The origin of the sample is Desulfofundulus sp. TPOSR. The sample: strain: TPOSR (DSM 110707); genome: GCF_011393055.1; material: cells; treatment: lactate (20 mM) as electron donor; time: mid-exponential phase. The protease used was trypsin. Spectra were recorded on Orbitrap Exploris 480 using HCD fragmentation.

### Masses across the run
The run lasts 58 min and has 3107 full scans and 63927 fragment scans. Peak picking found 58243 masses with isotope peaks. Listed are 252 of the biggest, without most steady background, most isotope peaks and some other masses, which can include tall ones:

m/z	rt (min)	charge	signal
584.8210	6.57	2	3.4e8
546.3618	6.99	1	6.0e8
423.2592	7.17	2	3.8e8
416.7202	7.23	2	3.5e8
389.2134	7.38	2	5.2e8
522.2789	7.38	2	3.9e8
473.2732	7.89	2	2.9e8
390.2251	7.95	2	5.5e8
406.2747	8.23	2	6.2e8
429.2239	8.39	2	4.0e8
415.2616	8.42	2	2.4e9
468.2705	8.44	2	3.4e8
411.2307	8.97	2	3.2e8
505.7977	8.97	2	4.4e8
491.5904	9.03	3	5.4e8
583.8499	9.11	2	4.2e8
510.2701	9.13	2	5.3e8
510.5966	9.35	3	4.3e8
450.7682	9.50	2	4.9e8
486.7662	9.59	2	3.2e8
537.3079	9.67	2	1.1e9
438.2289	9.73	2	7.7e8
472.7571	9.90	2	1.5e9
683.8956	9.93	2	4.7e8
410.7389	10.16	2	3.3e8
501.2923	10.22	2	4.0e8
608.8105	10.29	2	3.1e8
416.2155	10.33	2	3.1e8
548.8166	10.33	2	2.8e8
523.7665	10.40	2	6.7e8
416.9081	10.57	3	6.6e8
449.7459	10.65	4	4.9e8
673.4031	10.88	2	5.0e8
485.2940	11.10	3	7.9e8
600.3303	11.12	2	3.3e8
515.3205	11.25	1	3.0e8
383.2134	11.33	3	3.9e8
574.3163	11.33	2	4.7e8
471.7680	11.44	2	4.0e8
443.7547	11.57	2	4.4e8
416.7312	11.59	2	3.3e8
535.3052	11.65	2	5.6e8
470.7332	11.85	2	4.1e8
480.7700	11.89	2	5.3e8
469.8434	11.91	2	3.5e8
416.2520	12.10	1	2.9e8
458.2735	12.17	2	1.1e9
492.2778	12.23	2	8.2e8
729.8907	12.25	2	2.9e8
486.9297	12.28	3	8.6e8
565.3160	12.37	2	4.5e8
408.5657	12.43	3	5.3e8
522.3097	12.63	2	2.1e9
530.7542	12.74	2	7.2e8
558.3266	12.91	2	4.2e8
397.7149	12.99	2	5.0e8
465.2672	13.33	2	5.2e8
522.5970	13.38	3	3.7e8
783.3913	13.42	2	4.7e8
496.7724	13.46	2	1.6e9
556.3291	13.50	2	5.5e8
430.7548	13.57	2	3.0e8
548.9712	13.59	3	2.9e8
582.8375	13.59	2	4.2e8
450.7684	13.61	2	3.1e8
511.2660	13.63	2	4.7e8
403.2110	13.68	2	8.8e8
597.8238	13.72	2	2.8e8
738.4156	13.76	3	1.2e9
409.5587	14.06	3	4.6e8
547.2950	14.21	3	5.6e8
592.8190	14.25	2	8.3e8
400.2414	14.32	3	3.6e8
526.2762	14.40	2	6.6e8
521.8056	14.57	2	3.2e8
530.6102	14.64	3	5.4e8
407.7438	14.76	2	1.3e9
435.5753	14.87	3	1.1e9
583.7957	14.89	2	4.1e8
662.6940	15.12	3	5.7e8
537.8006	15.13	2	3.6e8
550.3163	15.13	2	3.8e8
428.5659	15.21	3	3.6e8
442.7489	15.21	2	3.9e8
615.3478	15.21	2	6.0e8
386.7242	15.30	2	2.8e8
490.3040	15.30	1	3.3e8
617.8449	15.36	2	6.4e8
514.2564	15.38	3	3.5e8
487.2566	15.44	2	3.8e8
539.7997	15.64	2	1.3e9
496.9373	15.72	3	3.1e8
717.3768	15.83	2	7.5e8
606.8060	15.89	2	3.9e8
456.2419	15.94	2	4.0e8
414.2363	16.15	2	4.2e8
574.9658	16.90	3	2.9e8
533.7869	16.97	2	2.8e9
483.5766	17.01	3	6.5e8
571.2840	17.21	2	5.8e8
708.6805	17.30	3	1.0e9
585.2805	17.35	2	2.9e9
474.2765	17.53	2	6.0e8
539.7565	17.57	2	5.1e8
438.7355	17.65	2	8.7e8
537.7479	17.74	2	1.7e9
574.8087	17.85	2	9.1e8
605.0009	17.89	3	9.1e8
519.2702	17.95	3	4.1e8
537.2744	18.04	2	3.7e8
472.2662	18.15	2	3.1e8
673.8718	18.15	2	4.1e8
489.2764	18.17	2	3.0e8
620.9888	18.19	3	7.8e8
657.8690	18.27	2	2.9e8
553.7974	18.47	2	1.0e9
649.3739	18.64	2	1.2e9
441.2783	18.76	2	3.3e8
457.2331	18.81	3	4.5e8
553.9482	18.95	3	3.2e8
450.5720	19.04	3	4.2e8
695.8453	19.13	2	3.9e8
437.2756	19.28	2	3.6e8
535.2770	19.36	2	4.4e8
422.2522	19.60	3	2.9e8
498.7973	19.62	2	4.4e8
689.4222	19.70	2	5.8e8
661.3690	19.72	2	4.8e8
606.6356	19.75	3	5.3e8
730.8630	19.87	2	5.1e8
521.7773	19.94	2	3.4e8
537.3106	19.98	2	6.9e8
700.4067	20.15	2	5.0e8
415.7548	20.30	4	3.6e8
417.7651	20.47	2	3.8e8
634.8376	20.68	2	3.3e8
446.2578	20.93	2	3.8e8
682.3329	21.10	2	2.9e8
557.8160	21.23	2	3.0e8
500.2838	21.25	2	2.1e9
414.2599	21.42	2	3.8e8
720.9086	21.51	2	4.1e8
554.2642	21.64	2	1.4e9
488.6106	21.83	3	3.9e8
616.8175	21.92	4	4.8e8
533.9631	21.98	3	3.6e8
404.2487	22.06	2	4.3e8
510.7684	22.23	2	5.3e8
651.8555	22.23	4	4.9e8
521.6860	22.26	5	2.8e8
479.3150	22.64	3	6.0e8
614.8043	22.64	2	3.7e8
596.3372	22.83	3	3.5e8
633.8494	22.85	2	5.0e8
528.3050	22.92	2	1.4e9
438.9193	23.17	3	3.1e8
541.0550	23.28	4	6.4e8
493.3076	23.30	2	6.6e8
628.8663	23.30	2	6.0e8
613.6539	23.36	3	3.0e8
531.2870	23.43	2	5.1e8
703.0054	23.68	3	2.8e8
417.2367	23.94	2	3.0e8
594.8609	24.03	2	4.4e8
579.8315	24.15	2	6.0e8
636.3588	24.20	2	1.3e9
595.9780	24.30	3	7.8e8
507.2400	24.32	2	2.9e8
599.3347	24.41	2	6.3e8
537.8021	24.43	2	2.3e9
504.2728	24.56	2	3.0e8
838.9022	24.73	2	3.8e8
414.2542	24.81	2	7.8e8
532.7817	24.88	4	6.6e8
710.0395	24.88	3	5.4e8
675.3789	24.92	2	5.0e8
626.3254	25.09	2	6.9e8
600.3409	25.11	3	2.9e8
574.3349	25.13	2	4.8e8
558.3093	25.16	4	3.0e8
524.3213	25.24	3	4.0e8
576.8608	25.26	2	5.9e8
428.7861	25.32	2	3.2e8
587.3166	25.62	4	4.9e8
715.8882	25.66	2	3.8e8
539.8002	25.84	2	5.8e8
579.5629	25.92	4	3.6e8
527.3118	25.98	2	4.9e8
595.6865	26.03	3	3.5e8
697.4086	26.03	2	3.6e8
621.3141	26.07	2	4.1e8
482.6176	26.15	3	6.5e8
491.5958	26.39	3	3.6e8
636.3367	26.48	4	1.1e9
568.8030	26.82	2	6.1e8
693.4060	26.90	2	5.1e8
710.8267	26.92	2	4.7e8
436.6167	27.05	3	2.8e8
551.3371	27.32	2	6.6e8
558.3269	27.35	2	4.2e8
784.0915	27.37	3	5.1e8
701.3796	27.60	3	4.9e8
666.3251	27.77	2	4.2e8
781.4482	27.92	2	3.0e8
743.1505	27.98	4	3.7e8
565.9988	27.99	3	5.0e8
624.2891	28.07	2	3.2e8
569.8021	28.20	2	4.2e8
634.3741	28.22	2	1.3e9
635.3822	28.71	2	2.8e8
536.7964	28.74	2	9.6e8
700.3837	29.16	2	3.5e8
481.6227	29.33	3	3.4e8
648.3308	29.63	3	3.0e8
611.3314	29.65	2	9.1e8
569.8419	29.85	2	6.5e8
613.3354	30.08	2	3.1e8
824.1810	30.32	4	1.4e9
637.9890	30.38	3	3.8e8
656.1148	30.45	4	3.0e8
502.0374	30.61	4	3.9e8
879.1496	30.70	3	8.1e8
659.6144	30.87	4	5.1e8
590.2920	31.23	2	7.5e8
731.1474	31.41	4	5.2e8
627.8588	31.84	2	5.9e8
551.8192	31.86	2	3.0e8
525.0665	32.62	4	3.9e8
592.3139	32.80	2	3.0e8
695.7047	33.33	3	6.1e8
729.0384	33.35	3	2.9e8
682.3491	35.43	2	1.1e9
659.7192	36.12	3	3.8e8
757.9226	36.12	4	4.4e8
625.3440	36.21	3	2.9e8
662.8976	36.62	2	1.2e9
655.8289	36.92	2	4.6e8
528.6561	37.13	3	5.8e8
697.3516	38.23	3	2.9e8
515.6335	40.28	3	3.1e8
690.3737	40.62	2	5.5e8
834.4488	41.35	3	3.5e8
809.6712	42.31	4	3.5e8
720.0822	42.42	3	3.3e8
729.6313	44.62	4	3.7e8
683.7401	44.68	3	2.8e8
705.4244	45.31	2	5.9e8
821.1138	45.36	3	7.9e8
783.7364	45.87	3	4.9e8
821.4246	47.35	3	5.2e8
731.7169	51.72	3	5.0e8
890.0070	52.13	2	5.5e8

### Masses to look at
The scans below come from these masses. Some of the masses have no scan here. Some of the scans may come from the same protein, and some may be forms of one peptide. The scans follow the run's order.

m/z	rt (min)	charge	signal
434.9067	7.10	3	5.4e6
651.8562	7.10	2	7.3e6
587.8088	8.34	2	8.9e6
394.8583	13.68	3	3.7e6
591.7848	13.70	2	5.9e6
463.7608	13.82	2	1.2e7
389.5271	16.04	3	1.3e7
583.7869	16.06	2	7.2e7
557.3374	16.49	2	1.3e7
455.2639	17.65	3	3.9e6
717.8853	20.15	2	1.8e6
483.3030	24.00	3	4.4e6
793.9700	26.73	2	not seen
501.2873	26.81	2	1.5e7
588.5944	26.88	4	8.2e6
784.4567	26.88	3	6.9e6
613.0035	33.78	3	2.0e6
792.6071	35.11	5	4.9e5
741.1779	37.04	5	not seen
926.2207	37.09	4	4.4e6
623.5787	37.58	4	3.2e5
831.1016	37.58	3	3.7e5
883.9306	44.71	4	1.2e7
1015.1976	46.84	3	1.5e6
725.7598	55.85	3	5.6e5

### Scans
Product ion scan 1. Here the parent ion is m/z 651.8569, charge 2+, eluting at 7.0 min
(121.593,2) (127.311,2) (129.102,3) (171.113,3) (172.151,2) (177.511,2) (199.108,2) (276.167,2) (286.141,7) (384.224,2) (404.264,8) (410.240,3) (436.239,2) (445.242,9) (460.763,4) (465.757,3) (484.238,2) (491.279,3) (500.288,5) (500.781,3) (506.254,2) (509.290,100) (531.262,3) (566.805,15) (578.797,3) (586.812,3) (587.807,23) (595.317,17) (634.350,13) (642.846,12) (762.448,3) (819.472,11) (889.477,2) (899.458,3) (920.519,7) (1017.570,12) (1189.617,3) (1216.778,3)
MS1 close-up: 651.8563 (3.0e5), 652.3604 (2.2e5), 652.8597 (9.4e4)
Best match: IGDPTGKTETRK - secure, 99%
Assigned peaks: 404.264: y3+; 634.350: y5+; 762.448: y6+; 819.472: y7+; 410.240: y7++; 920.519: y8+; 460.763: y8++; 1017.570: y9+; 509.290: y9++; 566.805: y10++; 1189.617: y11+; 595.317: y11++; 171.113: b2+; 286.141: b3+; 484.238: b5+; 899.458: b9+; 578.797: b11++; 129.102: y1-H2O+; 500.288: y9-H2O++; 500.781: y9-NH3++; 642.846: precursor-H2O++; 199.108: int(PT); 384.224: int(PTGK)

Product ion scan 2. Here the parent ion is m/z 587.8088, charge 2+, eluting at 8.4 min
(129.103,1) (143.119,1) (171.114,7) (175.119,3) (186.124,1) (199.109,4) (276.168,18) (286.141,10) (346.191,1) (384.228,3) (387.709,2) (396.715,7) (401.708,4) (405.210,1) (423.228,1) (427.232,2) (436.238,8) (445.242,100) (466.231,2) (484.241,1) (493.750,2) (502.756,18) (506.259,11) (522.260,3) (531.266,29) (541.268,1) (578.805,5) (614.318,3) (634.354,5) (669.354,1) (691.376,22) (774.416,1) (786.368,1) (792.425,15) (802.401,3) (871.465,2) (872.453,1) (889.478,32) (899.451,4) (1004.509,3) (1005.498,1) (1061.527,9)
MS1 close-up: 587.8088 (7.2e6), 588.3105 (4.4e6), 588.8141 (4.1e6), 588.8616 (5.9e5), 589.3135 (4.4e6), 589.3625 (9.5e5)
Relative to scan 1, the neutral mass is about 128.10 Da lighter. The peaks in common include that scan's b2+, b3+, b5+ and b9+. Shifted by that mass, divided by the ion's charge: scan 1's y3+ to 276.168 (y2+ here), y5+ to 506.259 (y4+ here), y6+ to 634.354 (y5+ here), y7+ to 691.376 (y6+ here), y7++ to 346.191 (y6++ here).
Best match: IGDPTGKTETR - secure, 99%
Assigned peaks: 175.119: y1+; 276.168: y2+; 405.210: y3+; 506.259: y4+; 634.354: y5+; 691.376: y6+; 346.191: y6++; 792.425: y7+; 396.715: y7++; 889.478: y8+; 445.242: y8++; 1004.509: y9+; 502.756: y9++; 1061.527: y10+; 531.266: y10++; 171.114: b2+; 286.141: b3+; 484.241: b5+; 541.268: b6+; 669.354: b7+; 899.451: b9+; 774.416: y7-H2O+; 387.709: y7-H2O++; 871.465: y8-H2O+; 872.453: y8-NH3+; 436.238: y8-H2O++; 493.750: y9-H2O++; 522.260: y10-H2O++; 466.231: b5-H2O+; 143.119: a2+; 578.805: precursor-H2O++; 186.124: int(GK); 199.109: int(PT); 384.228: int(PTGK); 614.318: int(PTGKTE)

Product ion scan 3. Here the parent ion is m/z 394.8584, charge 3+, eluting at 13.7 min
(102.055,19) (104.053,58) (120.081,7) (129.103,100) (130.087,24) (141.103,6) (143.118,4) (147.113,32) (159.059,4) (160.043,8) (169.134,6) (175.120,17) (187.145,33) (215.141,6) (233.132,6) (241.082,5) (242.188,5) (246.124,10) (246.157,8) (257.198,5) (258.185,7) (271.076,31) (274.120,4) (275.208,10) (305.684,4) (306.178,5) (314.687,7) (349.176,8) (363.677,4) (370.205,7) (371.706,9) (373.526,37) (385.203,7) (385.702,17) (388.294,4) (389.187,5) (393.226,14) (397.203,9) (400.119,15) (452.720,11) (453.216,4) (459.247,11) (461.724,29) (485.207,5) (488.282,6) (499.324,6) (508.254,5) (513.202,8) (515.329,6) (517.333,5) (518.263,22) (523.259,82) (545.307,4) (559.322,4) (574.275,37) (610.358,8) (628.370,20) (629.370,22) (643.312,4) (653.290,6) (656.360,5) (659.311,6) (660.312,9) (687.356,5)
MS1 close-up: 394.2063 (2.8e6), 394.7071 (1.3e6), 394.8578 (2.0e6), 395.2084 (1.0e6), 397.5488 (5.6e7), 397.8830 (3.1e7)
Best match: M[Oxidation]LEREDFAR - secure, 99%
Assigned peaks: 175.120: y1+; 246.157: y2+; 393.226: y3+; 508.254: y4+; 397.203: y6++; 461.724: y7++; 518.263: y8++; 452.720: y7-H2O++; 453.216: y7-NH3++; 233.132: a2+; 373.526: precursor-CH4SO+++; 389.187: precursor-NH3+++; 102.055: immonium E; 104.053: immonium M; 120.081: immonium F

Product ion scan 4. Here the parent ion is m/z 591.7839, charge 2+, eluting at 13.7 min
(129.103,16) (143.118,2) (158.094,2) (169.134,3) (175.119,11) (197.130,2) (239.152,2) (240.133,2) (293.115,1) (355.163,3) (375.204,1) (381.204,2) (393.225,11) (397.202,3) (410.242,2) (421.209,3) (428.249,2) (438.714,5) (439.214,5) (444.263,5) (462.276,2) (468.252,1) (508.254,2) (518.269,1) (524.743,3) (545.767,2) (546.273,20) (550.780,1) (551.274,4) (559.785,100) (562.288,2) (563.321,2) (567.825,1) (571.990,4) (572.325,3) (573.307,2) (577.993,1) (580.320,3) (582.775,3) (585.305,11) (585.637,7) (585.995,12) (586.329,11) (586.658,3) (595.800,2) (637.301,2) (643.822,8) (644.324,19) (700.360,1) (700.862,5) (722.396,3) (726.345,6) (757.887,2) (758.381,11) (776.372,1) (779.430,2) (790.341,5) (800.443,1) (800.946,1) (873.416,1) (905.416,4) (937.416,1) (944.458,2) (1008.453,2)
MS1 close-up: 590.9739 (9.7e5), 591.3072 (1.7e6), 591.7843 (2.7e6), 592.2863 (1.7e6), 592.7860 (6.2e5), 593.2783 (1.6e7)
Same neutral mass as scan 3, in a different charge state and at about the same time. The peaks in common include that scan's y1+, y3+, y4+, y6++ and y8++.
Best match: M[Oxidation]LEREDFAR - secure, 99%
Assigned peaks: 175.119: y1+; 393.225: y3+; 508.254: y4+; 637.301: y5+; 397.202: y6++; 518.269: y8++; 546.273: b4+; 790.341: b6+; 937.416: b7+; 1008.453: b8+; 158.094: y1-NH3+; 776.372: y6-NH3+; 905.416: y7-NH3+; 197.130: b2-CH4SO+; 726.345: b6-CH4SO+; 873.416: b7-CH4SO+; 944.458: b8-CH4SO+; 559.785: precursor-CH4SO++; 582.775: precursor-H2O++

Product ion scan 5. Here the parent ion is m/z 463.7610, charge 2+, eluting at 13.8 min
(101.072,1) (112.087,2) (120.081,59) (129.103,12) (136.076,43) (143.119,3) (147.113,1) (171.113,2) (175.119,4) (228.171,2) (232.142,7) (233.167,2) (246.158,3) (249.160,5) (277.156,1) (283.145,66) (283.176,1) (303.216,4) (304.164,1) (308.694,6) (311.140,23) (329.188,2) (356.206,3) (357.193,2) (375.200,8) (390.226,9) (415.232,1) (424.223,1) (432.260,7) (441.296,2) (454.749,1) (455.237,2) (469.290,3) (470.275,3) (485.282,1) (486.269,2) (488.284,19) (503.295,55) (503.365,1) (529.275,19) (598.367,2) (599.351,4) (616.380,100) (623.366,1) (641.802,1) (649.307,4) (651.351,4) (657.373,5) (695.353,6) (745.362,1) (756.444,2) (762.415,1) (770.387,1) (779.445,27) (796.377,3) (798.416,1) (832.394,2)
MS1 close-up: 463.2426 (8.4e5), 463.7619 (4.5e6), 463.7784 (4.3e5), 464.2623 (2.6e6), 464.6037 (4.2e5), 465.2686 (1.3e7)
Best match: FYIAERK - secure, 99%
Assigned peaks: 147.113: y1+; 303.216: y2+; 432.260: y3+; 503.295: y4+; 616.380: y5+; 308.694: y5++; 779.445: y6+; 390.226: y6++; 311.140: b2+; 424.223: b3+; 129.103: y1-H2O+; 415.232: y3-NH3+; 485.282: y4-H2O+; 486.269: y4-NH3+; 598.367: y5-H2O+; 599.351: y5-NH3+; 762.415: y6-NH3+; 283.145: a2+; 249.160: int(YI-CO); 277.156: int(YI); 470.275: int(IAER); 112.087: immonium R-NH3; 120.081: immonium F; 136.076: immonium Y

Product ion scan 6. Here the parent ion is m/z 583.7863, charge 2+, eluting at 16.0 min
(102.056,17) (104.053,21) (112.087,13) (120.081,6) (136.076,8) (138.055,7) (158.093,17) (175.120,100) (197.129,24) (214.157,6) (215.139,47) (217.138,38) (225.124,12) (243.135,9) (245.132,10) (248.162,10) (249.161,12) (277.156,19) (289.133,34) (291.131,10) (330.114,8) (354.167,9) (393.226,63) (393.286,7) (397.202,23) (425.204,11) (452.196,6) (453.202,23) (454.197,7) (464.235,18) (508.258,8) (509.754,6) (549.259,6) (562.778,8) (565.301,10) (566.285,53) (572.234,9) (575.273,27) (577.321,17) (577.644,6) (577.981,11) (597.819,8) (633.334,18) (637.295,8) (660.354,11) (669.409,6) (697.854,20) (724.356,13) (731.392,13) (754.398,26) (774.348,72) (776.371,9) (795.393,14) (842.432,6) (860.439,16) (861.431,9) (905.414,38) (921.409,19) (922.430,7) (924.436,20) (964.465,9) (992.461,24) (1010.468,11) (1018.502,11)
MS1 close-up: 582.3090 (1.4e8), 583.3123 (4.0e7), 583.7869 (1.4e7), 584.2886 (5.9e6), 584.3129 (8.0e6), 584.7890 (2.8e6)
Compared with scan 4, this peptide measures about 16.00 Da lighter. Recurring here: that scan's y1+, y3+, y4+, y5+ and y6++. Shifted by that mass: that scan's b6+ to 774.348, b7+ to 921.409, b8+ to 992.461.
Best match: MLEREDFAR - secure, 99%
Assigned peaks: 175.120: y1+; 393.226: y3+; 508.258: y4+; 637.295: y5+; 397.202: y6++; 922.430: y7+; 245.132: b2+; 774.348: b6+; 921.409: b7+; 992.461: b8+; 158.093: y1-NH3+; 776.371: y6-NH3+; 905.414: y7-NH3+; 1018.502: y8-NH3+; 509.754: y8-NH3++; 217.138: a2+; 964.465: a8+; 575.273: precursor-NH3++; 215.139: int(LE-CO); 225.124: int(LE-H2O); 243.135: int(LE); 102.056: immonium E; 104.053: immonium M; 112.087: immonium R-NH3; 120.081: immonium F

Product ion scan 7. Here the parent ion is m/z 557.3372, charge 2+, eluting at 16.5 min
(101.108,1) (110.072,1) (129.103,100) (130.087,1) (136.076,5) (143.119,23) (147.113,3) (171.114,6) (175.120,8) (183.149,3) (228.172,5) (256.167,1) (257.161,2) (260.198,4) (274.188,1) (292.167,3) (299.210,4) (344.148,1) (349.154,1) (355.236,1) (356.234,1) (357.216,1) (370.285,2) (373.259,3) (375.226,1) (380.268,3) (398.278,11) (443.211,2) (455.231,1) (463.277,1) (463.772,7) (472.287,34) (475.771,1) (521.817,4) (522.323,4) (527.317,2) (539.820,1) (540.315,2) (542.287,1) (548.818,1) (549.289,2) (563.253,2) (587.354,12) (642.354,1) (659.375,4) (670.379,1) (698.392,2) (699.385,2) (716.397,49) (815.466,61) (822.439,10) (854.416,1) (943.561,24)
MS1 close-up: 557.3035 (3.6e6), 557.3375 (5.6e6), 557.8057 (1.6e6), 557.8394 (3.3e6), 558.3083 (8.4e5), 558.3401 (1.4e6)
Best match: AVKVEDVVVR - secure, 99%
Assigned peaks: 175.120: y1+; 274.188: y2+; 373.259: y3+; 587.354: y5+; 716.397: y6+; 815.466: y7+; 943.561: y8+; 472.287: y8++; 521.817: y9++; 171.114: b2+; 299.210: b3+; 398.278: b4+; 527.317: b5+; 642.354: b6+; 257.161: y2-NH3+; 356.234: y3-NH3+; 698.392: y6-H2O+; 463.277: y8-H2O++; 463.772: y8-NH3++; 380.268: b4-H2O+; 143.119: a2+; 370.285: a4+; 548.818: precursor-NH3++; 228.172: int(VK); 344.148: int(VED); 357.216: int(KVE); 101.108: immonium K; 522.323: y9++ isotope
Probably mixed in: YKYGQVDLK, charge 2, m/z 557.31; its peaks: 147.113: y1+; 260.198: y2+; 292.167: b2+; 375.226: y3+; 455.231: b3+; 659.375: y6+; 822.439: y7+

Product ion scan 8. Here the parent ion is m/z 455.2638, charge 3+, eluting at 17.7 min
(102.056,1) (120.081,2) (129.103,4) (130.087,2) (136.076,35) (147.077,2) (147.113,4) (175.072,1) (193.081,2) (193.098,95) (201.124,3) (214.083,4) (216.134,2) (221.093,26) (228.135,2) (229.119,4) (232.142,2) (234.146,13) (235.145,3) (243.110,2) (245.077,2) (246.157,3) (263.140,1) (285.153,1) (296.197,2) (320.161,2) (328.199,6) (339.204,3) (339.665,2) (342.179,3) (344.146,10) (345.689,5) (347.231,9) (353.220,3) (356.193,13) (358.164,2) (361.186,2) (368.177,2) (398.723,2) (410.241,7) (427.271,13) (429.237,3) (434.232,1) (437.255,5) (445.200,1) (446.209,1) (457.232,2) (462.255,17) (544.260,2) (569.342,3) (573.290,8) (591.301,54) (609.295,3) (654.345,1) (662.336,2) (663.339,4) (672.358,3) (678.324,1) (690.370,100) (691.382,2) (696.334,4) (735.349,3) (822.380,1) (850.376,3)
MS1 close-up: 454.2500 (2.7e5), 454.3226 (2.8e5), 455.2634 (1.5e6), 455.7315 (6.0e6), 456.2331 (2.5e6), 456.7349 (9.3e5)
Best match: unknown
Several fragments fit a peptide of similar m/z: GYVEDLSK, charge 2, m/z 455.73; its peaks: 147.113: y1+; 221.093: b2+; 234.146: y2+; 320.161: b3+; 347.231: y3+; 462.255: y4+; 591.301: y5+; 690.370: y6+

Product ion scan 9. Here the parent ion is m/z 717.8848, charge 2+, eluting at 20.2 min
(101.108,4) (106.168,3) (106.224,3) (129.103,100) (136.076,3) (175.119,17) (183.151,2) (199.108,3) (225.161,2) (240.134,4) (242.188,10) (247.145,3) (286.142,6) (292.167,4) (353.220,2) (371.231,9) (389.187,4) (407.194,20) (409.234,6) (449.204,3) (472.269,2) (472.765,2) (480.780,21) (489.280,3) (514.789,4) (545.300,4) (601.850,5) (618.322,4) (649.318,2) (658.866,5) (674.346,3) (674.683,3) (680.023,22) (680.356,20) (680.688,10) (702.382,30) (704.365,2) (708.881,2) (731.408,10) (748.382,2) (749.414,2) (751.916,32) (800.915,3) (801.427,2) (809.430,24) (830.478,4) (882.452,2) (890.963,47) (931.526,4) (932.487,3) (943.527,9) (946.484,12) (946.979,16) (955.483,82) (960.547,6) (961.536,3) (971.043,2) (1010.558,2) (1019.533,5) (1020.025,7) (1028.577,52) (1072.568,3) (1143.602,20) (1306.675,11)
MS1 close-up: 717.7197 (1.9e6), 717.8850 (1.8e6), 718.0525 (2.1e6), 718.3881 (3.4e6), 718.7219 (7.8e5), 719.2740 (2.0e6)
Best match: KYDPTVIESVGAR - secure, 99%
Assigned peaks: 175.119: y1+; 489.280: y5+; 618.322: y6+; 731.408: y7+; 830.478: y8+; 931.526: y9+; 1028.577: y10+; 514.789: y10++; 1143.602: y11+; 1306.675: y12+; 292.167: b2+; 407.194: b3+; 704.365: b6+; 946.484: b8+; 1010.558: y10-H2O+; 389.187: b3-H2O+; 101.108: a1+; 708.881: precursor-H2O++; 136.076: immonium Y

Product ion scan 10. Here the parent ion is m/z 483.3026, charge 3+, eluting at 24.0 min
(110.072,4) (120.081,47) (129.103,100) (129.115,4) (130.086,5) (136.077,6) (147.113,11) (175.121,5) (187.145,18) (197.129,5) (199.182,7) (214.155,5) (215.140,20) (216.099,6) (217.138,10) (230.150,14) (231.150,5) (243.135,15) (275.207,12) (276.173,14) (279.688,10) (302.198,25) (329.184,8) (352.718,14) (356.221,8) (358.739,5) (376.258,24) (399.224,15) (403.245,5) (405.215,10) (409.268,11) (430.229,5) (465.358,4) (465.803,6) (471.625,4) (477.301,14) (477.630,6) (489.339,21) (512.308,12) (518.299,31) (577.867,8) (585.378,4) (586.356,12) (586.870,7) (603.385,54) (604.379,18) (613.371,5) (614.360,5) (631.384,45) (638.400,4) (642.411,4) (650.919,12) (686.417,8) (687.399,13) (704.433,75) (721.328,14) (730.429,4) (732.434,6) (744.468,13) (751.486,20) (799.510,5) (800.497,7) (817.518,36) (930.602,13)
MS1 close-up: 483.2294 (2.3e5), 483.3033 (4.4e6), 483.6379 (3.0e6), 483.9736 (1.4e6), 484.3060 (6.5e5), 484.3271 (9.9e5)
Best match: FKELILTNLSK[Methyl]K - favoured, 75% or other - outside chance, 25%
Assigned peaks: 147.113: y1+; 376.258: y3+; 489.339: y4+; 603.385: y5+; 302.198: y5++; 704.433: y6+; 352.718: y6++; 817.518: y7+; 409.268: y7++; 930.602: y8+; 465.803: y8++; 586.870: y10++; 650.919: y11++; 276.173: b2+; 405.215: b3+; 518.299: b4+; 631.384: b5+; 744.468: b6+; 129.103: y1-H2O+; 130.086: y1-NH3+; 585.378: y5-H2O+; 586.356: y5-NH3+; 686.417: y6-H2O+; 687.399: y6-NH3+; 799.510: y7-H2O+; 800.497: y7-NH3+; 577.867: y10-H2O++; 642.411: y11-NH3++; 613.371: b5-H2O+; 614.360: b5-NH3+; 477.301: precursor-H2O+++; 477.630: precursor-NH3+++; 187.145: int(LT-CO); 197.129: int(LT-H2O); 215.140: int(LT); 216.099: int(TN); 230.150: int(SK[Methyl]); 243.135: int(EL); 329.184: int(LTN); 356.221: int(ELI); 120.081: immonium F

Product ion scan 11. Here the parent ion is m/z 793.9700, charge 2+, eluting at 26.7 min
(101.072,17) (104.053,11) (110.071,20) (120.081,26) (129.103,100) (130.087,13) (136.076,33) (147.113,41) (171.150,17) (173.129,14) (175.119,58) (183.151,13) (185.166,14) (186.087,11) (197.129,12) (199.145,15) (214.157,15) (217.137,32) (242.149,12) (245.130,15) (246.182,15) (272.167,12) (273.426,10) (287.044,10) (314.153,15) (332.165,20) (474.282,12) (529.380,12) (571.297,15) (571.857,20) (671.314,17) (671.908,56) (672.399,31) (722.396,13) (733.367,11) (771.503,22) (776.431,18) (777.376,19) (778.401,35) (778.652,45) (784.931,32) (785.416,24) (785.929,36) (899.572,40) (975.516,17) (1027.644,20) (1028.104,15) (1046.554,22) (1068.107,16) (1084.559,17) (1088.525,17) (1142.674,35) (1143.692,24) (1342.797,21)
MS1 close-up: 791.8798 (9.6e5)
Best match: MLSIDKQLEIIKR - secure, 99%
Assigned peaks: 175.119: y1+; 529.380: y4+; 771.503: y6+; 899.572: y7+; 1027.644: y8+; 1142.674: y9+; 571.857: y9++; 1342.797: y11+; 671.908: y11++; 245.130: b2+; 332.165: b3+; 314.153: b3-H2O+; 217.137: a2+; 101.072: immonium Q; 104.053: immonium M

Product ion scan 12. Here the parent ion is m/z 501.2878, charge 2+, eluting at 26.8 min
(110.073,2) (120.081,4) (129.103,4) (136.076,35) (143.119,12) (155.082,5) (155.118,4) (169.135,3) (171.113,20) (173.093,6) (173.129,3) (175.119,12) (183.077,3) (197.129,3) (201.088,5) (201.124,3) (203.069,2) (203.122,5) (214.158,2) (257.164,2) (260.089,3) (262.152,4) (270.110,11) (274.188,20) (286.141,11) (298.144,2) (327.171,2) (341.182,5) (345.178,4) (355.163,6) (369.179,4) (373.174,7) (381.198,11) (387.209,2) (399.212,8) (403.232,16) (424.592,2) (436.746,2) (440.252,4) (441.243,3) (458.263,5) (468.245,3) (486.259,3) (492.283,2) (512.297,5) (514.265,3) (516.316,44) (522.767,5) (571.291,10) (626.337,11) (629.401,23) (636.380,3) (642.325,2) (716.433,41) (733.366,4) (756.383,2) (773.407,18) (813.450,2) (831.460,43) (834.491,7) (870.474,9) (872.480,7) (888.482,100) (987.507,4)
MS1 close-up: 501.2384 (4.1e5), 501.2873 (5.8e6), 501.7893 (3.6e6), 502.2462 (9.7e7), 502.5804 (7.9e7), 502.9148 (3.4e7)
Best match: LGDSLLEVR - secure, 99%
Assigned peaks: 175.119: y1+; 274.188: y2+; 403.232: y3+; 516.316: y4+; 629.401: y5+; 716.433: y6+; 831.460: y7+; 888.482: y8+; 171.113: b2+; 286.141: b3+; 373.174: b4+; 486.259: b5+; 257.164: y2-NH3+; 813.450: y7-H2O+; 870.474: y8-H2O+; 355.163: b4-H2O+; 468.245: b5-H2O+; 143.119: a2+; 345.178: a4+; 458.263: a5+; 492.283: precursor-H2O++; 173.129: int(SL-CO); 201.124: int(SL); 203.069: int(DS); 260.089: int(GDS)
Probably mixed in: EAYPGDVFNLHSR, charge 3, m/z 502.24; its peaks: 201.088: b2+; 262.152: y2+; 399.212: y3+; 512.297: y4+; 626.337: y5+; 773.407: y6+; 872.480: y7+; 987.507: y8+

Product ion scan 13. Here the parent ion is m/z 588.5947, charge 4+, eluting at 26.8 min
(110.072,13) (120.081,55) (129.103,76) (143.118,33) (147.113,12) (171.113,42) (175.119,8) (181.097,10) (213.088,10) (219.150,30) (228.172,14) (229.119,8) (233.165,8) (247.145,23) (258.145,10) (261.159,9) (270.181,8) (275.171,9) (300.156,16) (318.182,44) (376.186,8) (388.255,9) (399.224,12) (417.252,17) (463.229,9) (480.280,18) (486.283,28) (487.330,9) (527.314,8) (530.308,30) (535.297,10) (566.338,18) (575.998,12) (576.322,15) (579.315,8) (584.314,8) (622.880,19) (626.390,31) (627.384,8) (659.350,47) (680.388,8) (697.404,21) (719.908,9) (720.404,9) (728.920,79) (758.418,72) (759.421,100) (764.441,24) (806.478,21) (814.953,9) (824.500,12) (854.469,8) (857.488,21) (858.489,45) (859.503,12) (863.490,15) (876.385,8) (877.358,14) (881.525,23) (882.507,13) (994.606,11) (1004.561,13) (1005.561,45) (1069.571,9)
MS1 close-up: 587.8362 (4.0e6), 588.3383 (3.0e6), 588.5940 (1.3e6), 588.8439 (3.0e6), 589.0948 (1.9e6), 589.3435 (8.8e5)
Best match: VKLGLDPTAPDIHLGHTVVLQK - secure, 99%
Assigned peaks: 147.113: y1+; 275.171: y2+; 388.255: y3+; 487.330: y4+; 881.525: y8+; 994.606: y9+; 566.338: y10++; 622.880: y11++; 680.388: y12++; 728.920: y13++; 486.283: y13+++; 814.953: y15++; 863.490: y16++; 575.998: y16+++; 228.172: b2+; 626.390: b6+; 824.500: b8+; 764.441: b15++; 129.103: y1-H2O+; 258.145: y2-NH3+; 719.908: y13-H2O++; 720.404: y13-NH3++; 806.478: b8-H2O+; 399.224: int(LGLD); 463.229: int(PDIH); 110.072: immonium H

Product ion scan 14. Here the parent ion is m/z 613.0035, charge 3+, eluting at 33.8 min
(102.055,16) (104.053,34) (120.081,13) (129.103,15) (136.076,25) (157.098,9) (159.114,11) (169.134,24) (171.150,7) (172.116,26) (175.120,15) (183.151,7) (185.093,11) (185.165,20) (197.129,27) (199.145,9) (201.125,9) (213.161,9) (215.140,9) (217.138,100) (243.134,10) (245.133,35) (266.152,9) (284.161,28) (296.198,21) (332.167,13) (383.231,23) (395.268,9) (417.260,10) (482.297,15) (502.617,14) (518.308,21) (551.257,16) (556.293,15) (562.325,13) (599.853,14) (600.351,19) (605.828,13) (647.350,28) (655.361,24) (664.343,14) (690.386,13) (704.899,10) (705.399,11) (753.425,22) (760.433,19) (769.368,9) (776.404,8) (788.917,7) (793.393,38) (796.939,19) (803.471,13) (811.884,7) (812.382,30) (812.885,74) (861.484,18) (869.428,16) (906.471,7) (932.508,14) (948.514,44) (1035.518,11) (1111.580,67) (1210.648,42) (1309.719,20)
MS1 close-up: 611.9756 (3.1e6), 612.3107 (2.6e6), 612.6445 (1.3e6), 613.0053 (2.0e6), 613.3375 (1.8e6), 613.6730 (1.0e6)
Best match: MLSPVVVYSTLETGGKR - secure, 99%
Assigned peaks: 175.120: y1+; 417.260: y4+; 518.308: y5+; 647.350: y6+; 760.433: y7+; 861.484: y8+; 948.514: y9+; 1111.580: y10+; 556.293: y10++; 1210.648: y11+; 605.828: y11++; 1309.719: y12+; 655.361: y12++; 704.899: y13++; 753.425: y14++; 502.617: y14+++; 796.939: y15++; 245.133: b2+; 332.167: b3+; 217.138: a2+; 157.098: int(SP-CO); 169.134: int(PV-CO); 171.150: int(VV-CO); 185.093: int(SP); 197.129: int(PV); 199.145: int(VV); 201.125: int(LS); 215.140: int(TL); 243.134: int(LE); 266.152: int(SPV-H2O); 284.161: int(SPV); 296.198: int(PVV); 383.231: int(SPVV); 395.268: int(PVVV); 102.055: immonium E; 104.053: immonium M; 136.076: immonium Y; 705.399: y13++ isotope

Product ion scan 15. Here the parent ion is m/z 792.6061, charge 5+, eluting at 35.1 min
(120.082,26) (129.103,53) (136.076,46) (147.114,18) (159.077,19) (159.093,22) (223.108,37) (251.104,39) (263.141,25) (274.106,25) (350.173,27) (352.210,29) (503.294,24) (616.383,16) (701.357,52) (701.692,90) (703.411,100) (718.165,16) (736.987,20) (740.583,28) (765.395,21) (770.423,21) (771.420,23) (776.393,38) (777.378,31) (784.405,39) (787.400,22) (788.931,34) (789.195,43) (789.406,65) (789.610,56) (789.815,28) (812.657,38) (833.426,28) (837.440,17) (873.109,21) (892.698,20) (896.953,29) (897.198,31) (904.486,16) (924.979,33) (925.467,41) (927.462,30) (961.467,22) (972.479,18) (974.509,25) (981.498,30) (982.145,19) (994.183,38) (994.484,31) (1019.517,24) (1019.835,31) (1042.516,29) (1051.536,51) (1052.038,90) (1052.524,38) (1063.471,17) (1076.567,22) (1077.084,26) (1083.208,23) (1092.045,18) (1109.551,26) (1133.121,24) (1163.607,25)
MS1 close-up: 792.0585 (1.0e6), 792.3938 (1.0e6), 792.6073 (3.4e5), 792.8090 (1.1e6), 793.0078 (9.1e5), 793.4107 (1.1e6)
Best match: YVIHTVGPIWSGGNRGEDELLHNAYYNSLSLAREK - uncertain, 60% or other - uncertain, 40%
Assigned peaks: 147.114: y1+; 503.294: y4+; 616.383: y5+; 703.411: y6+; 352.210: y6++; 833.426: y14++; 263.141: b2+; 770.423: b7+; 765.395: b21+++; 129.103: y1-H2O+; 1163.607: y10-NH3+; 961.467: b18-NH3++; 789.195: precursor-NH3^5; 136.076: immonium Y; 159.093: immonium W

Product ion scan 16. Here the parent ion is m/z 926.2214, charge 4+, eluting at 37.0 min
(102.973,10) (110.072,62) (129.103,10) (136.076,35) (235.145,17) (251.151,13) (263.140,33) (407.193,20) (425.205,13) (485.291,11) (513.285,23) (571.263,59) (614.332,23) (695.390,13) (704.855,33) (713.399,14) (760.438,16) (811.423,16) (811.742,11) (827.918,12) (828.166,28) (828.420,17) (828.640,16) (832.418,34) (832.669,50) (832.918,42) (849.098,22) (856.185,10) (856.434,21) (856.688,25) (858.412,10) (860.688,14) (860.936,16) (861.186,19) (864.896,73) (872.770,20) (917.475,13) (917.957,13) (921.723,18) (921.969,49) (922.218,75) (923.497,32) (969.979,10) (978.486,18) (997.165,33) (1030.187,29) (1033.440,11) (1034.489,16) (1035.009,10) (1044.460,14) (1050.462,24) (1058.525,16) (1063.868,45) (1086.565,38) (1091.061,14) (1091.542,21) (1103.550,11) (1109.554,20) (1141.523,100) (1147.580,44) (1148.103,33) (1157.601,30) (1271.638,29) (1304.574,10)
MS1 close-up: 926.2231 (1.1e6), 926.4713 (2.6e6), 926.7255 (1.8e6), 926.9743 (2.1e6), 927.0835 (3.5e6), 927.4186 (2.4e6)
Best match: YVIHTVGPIWSGGNRGEDELLHNAYYNSLSLAR - probable, 90%
Assigned peaks: 760.438: y7+; 923.497: y8+; 1086.565: y9+; 1157.601: y10+; 1271.638: y11+; 704.855: y12++; 997.165: y27+++; 1030.187: y28+++; 1063.868: y29+++; 1109.554: y30+++; 832.418: y30++++; 860.688: y31++++; 263.140: b2+; 513.285: b4+; 614.332: b5+; 713.399: b6+; 969.979: b18++; 1034.489: b19++; 1091.061: b20++; 1147.580: b21++; 849.098: b23+++; 872.770: b24+++; 695.390: b6-H2O+; 235.145: a2+; 485.291: a4+; 921.723: precursor-H2O++++; 921.969: precursor-NH3++++; 251.151: int(IH); 110.072: immonium H; 136.076: immonium Y; 832.669: y30++++ isotope; 832.918: y30++++ 2nd isotope; 860.936: y31++++ isotope; 861.186: y31++++ 2nd isotope; 922.218: precursor-NH3++++ isotope

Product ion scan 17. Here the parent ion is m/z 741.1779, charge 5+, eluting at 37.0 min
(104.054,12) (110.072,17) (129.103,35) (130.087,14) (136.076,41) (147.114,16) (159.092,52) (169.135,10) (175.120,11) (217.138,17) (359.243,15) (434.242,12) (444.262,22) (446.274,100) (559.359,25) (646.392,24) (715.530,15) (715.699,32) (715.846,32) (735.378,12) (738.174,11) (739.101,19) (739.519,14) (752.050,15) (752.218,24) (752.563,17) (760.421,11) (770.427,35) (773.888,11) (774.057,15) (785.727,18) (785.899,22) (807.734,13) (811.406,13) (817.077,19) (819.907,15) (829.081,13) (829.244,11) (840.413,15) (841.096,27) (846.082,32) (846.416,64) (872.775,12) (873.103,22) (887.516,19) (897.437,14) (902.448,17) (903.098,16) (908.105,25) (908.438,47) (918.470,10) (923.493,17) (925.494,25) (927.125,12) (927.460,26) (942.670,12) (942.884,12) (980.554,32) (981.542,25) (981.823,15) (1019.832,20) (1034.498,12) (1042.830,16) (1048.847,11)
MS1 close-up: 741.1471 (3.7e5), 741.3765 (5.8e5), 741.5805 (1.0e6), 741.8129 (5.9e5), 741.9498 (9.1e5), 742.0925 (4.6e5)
The same neutral mass as scan 16, in a different charge state and at about the same time. The peaks in common include that scan's b19++, b24+++, y7+ and y8+.
Best match: YVIHTVGPIWSGGNRGEDELLHNAYYNSLSLAR - probable, 90%
Assigned peaks: 175.120: y1+; 359.243: y3+; 446.274: y4+; 559.359: y5+; 646.392: y6+; 760.421: y7+; 923.493: y8+; 817.077: y22+++; 846.082: y23+++; 908.105: y24+++; 770.427: b7+; 434.242: b8++; 980.554: b9+; 1034.498: b19++; 872.775: b24+++; 927.125: b25+++; 110.072: immonium H; 136.076: immonium Y; 159.092: immonium W; 846.416: y23+++ isotope; 873.103: b24+++ isotope; 908.438: y24+++ isotope; 927.460: b25+++ isotope

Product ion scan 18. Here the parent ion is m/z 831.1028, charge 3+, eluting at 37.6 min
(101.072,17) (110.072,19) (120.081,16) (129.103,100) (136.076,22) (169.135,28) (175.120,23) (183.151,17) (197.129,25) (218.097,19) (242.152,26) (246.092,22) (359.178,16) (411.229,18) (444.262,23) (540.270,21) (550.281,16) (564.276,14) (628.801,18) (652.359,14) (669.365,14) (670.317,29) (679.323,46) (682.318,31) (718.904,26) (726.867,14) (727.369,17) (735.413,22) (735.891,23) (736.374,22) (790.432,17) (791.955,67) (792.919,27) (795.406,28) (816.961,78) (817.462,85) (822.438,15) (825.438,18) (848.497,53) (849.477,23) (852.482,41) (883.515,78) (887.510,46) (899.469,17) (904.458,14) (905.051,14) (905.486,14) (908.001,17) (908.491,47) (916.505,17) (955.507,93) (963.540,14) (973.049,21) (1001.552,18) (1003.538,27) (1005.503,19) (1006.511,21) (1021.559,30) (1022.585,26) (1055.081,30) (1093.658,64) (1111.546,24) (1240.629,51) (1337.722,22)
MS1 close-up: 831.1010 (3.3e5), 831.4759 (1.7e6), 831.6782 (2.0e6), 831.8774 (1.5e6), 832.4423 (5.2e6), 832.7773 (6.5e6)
Best match: MRQFQELGHETIIILGDYTAR - probable, 90%
Assigned peaks: 175.120: y1+; 682.318: y6+; 795.406: y7+; 908.491: y8+; 1021.559: y9+; 564.276: b9++; 628.801: b10++; 679.323: b11++; 905.486: b15++; 1003.538: y9-H2O+; 670.317: b11-H2O++; 726.867: b12-H2O++; 101.072: immonium Q; 110.072: immonium H; 120.081: immonium F; 136.076: immonium Y; 727.369: b12-H2O++ isotope

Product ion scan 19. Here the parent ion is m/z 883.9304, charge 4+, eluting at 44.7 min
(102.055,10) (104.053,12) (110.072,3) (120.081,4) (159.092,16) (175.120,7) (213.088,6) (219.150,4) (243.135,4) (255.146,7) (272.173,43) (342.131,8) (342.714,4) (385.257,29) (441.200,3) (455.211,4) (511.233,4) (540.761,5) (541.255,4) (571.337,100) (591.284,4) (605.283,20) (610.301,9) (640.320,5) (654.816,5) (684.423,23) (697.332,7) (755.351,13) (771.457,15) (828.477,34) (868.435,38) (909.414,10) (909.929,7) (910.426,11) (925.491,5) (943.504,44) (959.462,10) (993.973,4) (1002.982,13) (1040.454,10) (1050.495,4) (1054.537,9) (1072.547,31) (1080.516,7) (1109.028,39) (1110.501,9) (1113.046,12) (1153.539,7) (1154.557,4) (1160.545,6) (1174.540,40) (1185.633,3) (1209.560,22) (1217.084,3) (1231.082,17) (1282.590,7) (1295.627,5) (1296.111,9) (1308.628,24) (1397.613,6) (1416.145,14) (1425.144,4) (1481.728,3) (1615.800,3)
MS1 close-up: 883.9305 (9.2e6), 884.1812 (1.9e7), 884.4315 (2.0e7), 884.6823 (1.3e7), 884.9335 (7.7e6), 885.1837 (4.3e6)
Best match: VFQQHDLPDEVPEFHVSPDMLE[Methyl]DGGIW[Oxidation]LPR - probable, 90%
Assigned peaks: 175.120: y1+; 272.173: y2+; 385.257: y3+; 1072.547: y9+; 1185.633: y10+; 1615.800: y14+; 1113.046: y19++; 640.320: b5+; 755.351: b6+; 868.435: b7+; 1080.516: b9+; 540.761: b9++; 1209.560: b10+; 605.283: b10++; 1308.628: b11+; 654.816: b11++; 909.929: b15++; 959.462: b16++; 1002.982: b17++; 1109.028: b19++; 1174.540: b20++; 1231.082: b21++; 255.146: y2-NH3+; 1054.537: y9-H2O+; 993.973: b17-H2O++; 219.150: a2+; 213.088: int(PD); 342.131: int(PDE); 441.200: int(DLPD); 511.233: int(PEFH); 541.255: int(FQQH); 610.301: int(PEFHV); 697.332: int(PEFHVS); 102.055: immonium E; 104.053: immonium M; 110.072: immonium H; 120.081: immonium F; 159.092: immonium W; 910.426: b15++ isotope

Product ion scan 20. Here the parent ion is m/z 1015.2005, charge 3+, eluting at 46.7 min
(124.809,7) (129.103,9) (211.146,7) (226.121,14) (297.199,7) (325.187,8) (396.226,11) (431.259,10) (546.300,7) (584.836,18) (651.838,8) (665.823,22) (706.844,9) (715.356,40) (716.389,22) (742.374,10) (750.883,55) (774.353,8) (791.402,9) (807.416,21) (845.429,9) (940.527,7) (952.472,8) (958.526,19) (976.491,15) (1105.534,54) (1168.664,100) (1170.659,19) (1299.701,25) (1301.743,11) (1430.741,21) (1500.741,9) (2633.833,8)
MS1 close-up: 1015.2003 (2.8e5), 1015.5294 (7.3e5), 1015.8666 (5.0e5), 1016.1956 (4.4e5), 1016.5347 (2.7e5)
Best match: TLQREYGQEPQVAIMMPILEGLDGVQK - secure, 99%
Assigned peaks: 431.259: y4+; 716.389: y7+; 845.429: y8+; 958.526: y9+; 1168.664: y11+; 584.836: y11++; 1299.701: y12+; 1430.741: y13+; 791.402: b6+; 976.491: b8+; 1105.534: b9+; 665.823: b11++; 715.356: b12++; 1500.741: b13+; 750.883: b13++; 807.416: b14++; 129.103: y1-H2O+; 940.527: y9-H2O+; 325.187: b3-H2O+; 706.844: b12-NH3++; 742.374: b13-NH3++; 211.146: int(PI); 226.121: int(PQ); 396.226: int(PQVA)

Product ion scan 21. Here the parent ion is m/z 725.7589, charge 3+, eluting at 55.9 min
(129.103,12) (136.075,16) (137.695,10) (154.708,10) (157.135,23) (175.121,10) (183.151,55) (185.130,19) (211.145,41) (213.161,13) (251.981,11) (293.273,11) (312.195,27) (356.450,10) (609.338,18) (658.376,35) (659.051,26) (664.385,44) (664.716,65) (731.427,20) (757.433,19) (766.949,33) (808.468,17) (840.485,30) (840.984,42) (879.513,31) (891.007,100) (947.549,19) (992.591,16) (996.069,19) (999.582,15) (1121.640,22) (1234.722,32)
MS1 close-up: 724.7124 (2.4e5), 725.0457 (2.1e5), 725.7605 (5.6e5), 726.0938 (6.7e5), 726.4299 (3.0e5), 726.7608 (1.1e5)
Best match: LAPLTFAQVIELAAKYTVAR - secure, 99%
Assigned peaks: 175.121: y1+; 609.338: y5+; 808.468: y7+; 879.513: y8+; 992.591: y9+; 1121.640: y10+; 1234.722: y11+; 731.427: y13++; 766.949: y14++; 840.485: y15++; 891.007: y16++; 947.549: y17++; 996.069: y18++; 664.385: y18+++; 185.130: b2+; 157.135: a2+; 183.151: int(PL-CO); 211.145: int(PL); 213.161: int(VI); 312.195: int(PLT); 136.075: immonium Y; 664.716: y18+++ isotope; 840.984: y15++ isotope

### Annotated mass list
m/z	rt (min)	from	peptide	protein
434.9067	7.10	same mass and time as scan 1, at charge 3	IGDPTGKTETRK	tyrS
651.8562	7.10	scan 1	IGDPTGKTETRK	tyrS
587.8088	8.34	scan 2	IGDPTGKTETR	tyrS
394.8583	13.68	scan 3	M[Oxidation]LEREDFAR	tyrS
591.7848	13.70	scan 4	M[Oxidation]LEREDFAR	tyrS
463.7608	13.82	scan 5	FYIAERK	Transcriptional regulator, CopG family (A0A1M6JLG6)
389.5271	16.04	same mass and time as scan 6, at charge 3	MLEREDFAR	tyrS
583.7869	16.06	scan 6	MLEREDFAR	tyrS
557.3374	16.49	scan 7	AVKVEDVVVR	CRISPR-associated protein, Cas6 family (A0A1M6GEK9)
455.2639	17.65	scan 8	no label	-
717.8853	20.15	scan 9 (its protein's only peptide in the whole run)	KYDPTVIESVGAR	Mu-like prophage host-nuclease inhibitor protein Gam (A0A1M6KLB4) (rests on one peptide)
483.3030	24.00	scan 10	FKELILTNLSK[Methyl]K (uncertain)	CRISPR-associated protein, Cas6 family (A0A1M6GEK9), if the peptide is right
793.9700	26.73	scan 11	MLSIDKQLEIIKR	tyrS
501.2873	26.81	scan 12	LGDSLLEVR	CRISPR-associated protein, Cas6 family (A0A1M6GEK9)
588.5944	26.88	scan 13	VKLGLDPTAPDIHLGHTVVLQK	tyrS
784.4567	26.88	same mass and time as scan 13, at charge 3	VKLGLDPTAPDIHLGHTVVLQK	tyrS
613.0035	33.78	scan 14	MLSPVVVYSTLETGGKR	CRISPR-associated protein, Cas6 family (A0A1M6GEK9)
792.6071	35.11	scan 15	YVIHTVGPIWSGGNRGEDELLHNAYYNSLSLAREK (uncertain)	O-acetyl-ADP-ribose deacetylase (A0A6N7IUC8), if the peptide is right
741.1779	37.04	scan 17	YVIHTVGPIWSGGNRGEDELLHNAYYNSLSLAR	O-acetyl-ADP-ribose deacetylase (A0A6N7IUC8)
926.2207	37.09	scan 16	YVIHTVGPIWSGGNRGEDELLHNAYYNSLSLAR	O-acetyl-ADP-ribose deacetylase (A0A6N7IUC8)
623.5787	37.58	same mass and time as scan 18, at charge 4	MRQFQELGHETIIILGDYTAR	tyrS
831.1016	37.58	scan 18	MRQFQELGHETIIILGDYTAR	tyrS
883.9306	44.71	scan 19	VFQQHDLPDEVPEFHVSPDMLE[Methyl]DGGIW[Oxidation]LPR	tyrS
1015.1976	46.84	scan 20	TLQREYGQEPQVAIMMPILEGLDGVQK	tyrS
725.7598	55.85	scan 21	LAPLTFAQVIELAAKYTVAR	tyrS

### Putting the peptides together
- Scans 1, 2, 3, 4, 6, 11, 13, 18, 19, 20 and 21: 9 peptides of Tyrosine--tRNA ligase (tyrS, A0A1M6F513, Desulfofundulus thermosubterraneus). These scans cover residues 1-13, 40-94, 130-158, 204-230 and 320-349 of its 408 residues.
- Scans 7, 12 and 14: 3 peptides of CRISPR-associated protein, Cas6 family (SAMN02745219_01706, A0A1M6GEK9, Desulfofundulus thermosubterraneus). These scans cover residues 124-142 and 150-166 of its 286 residues. Scan 10 may belong here too.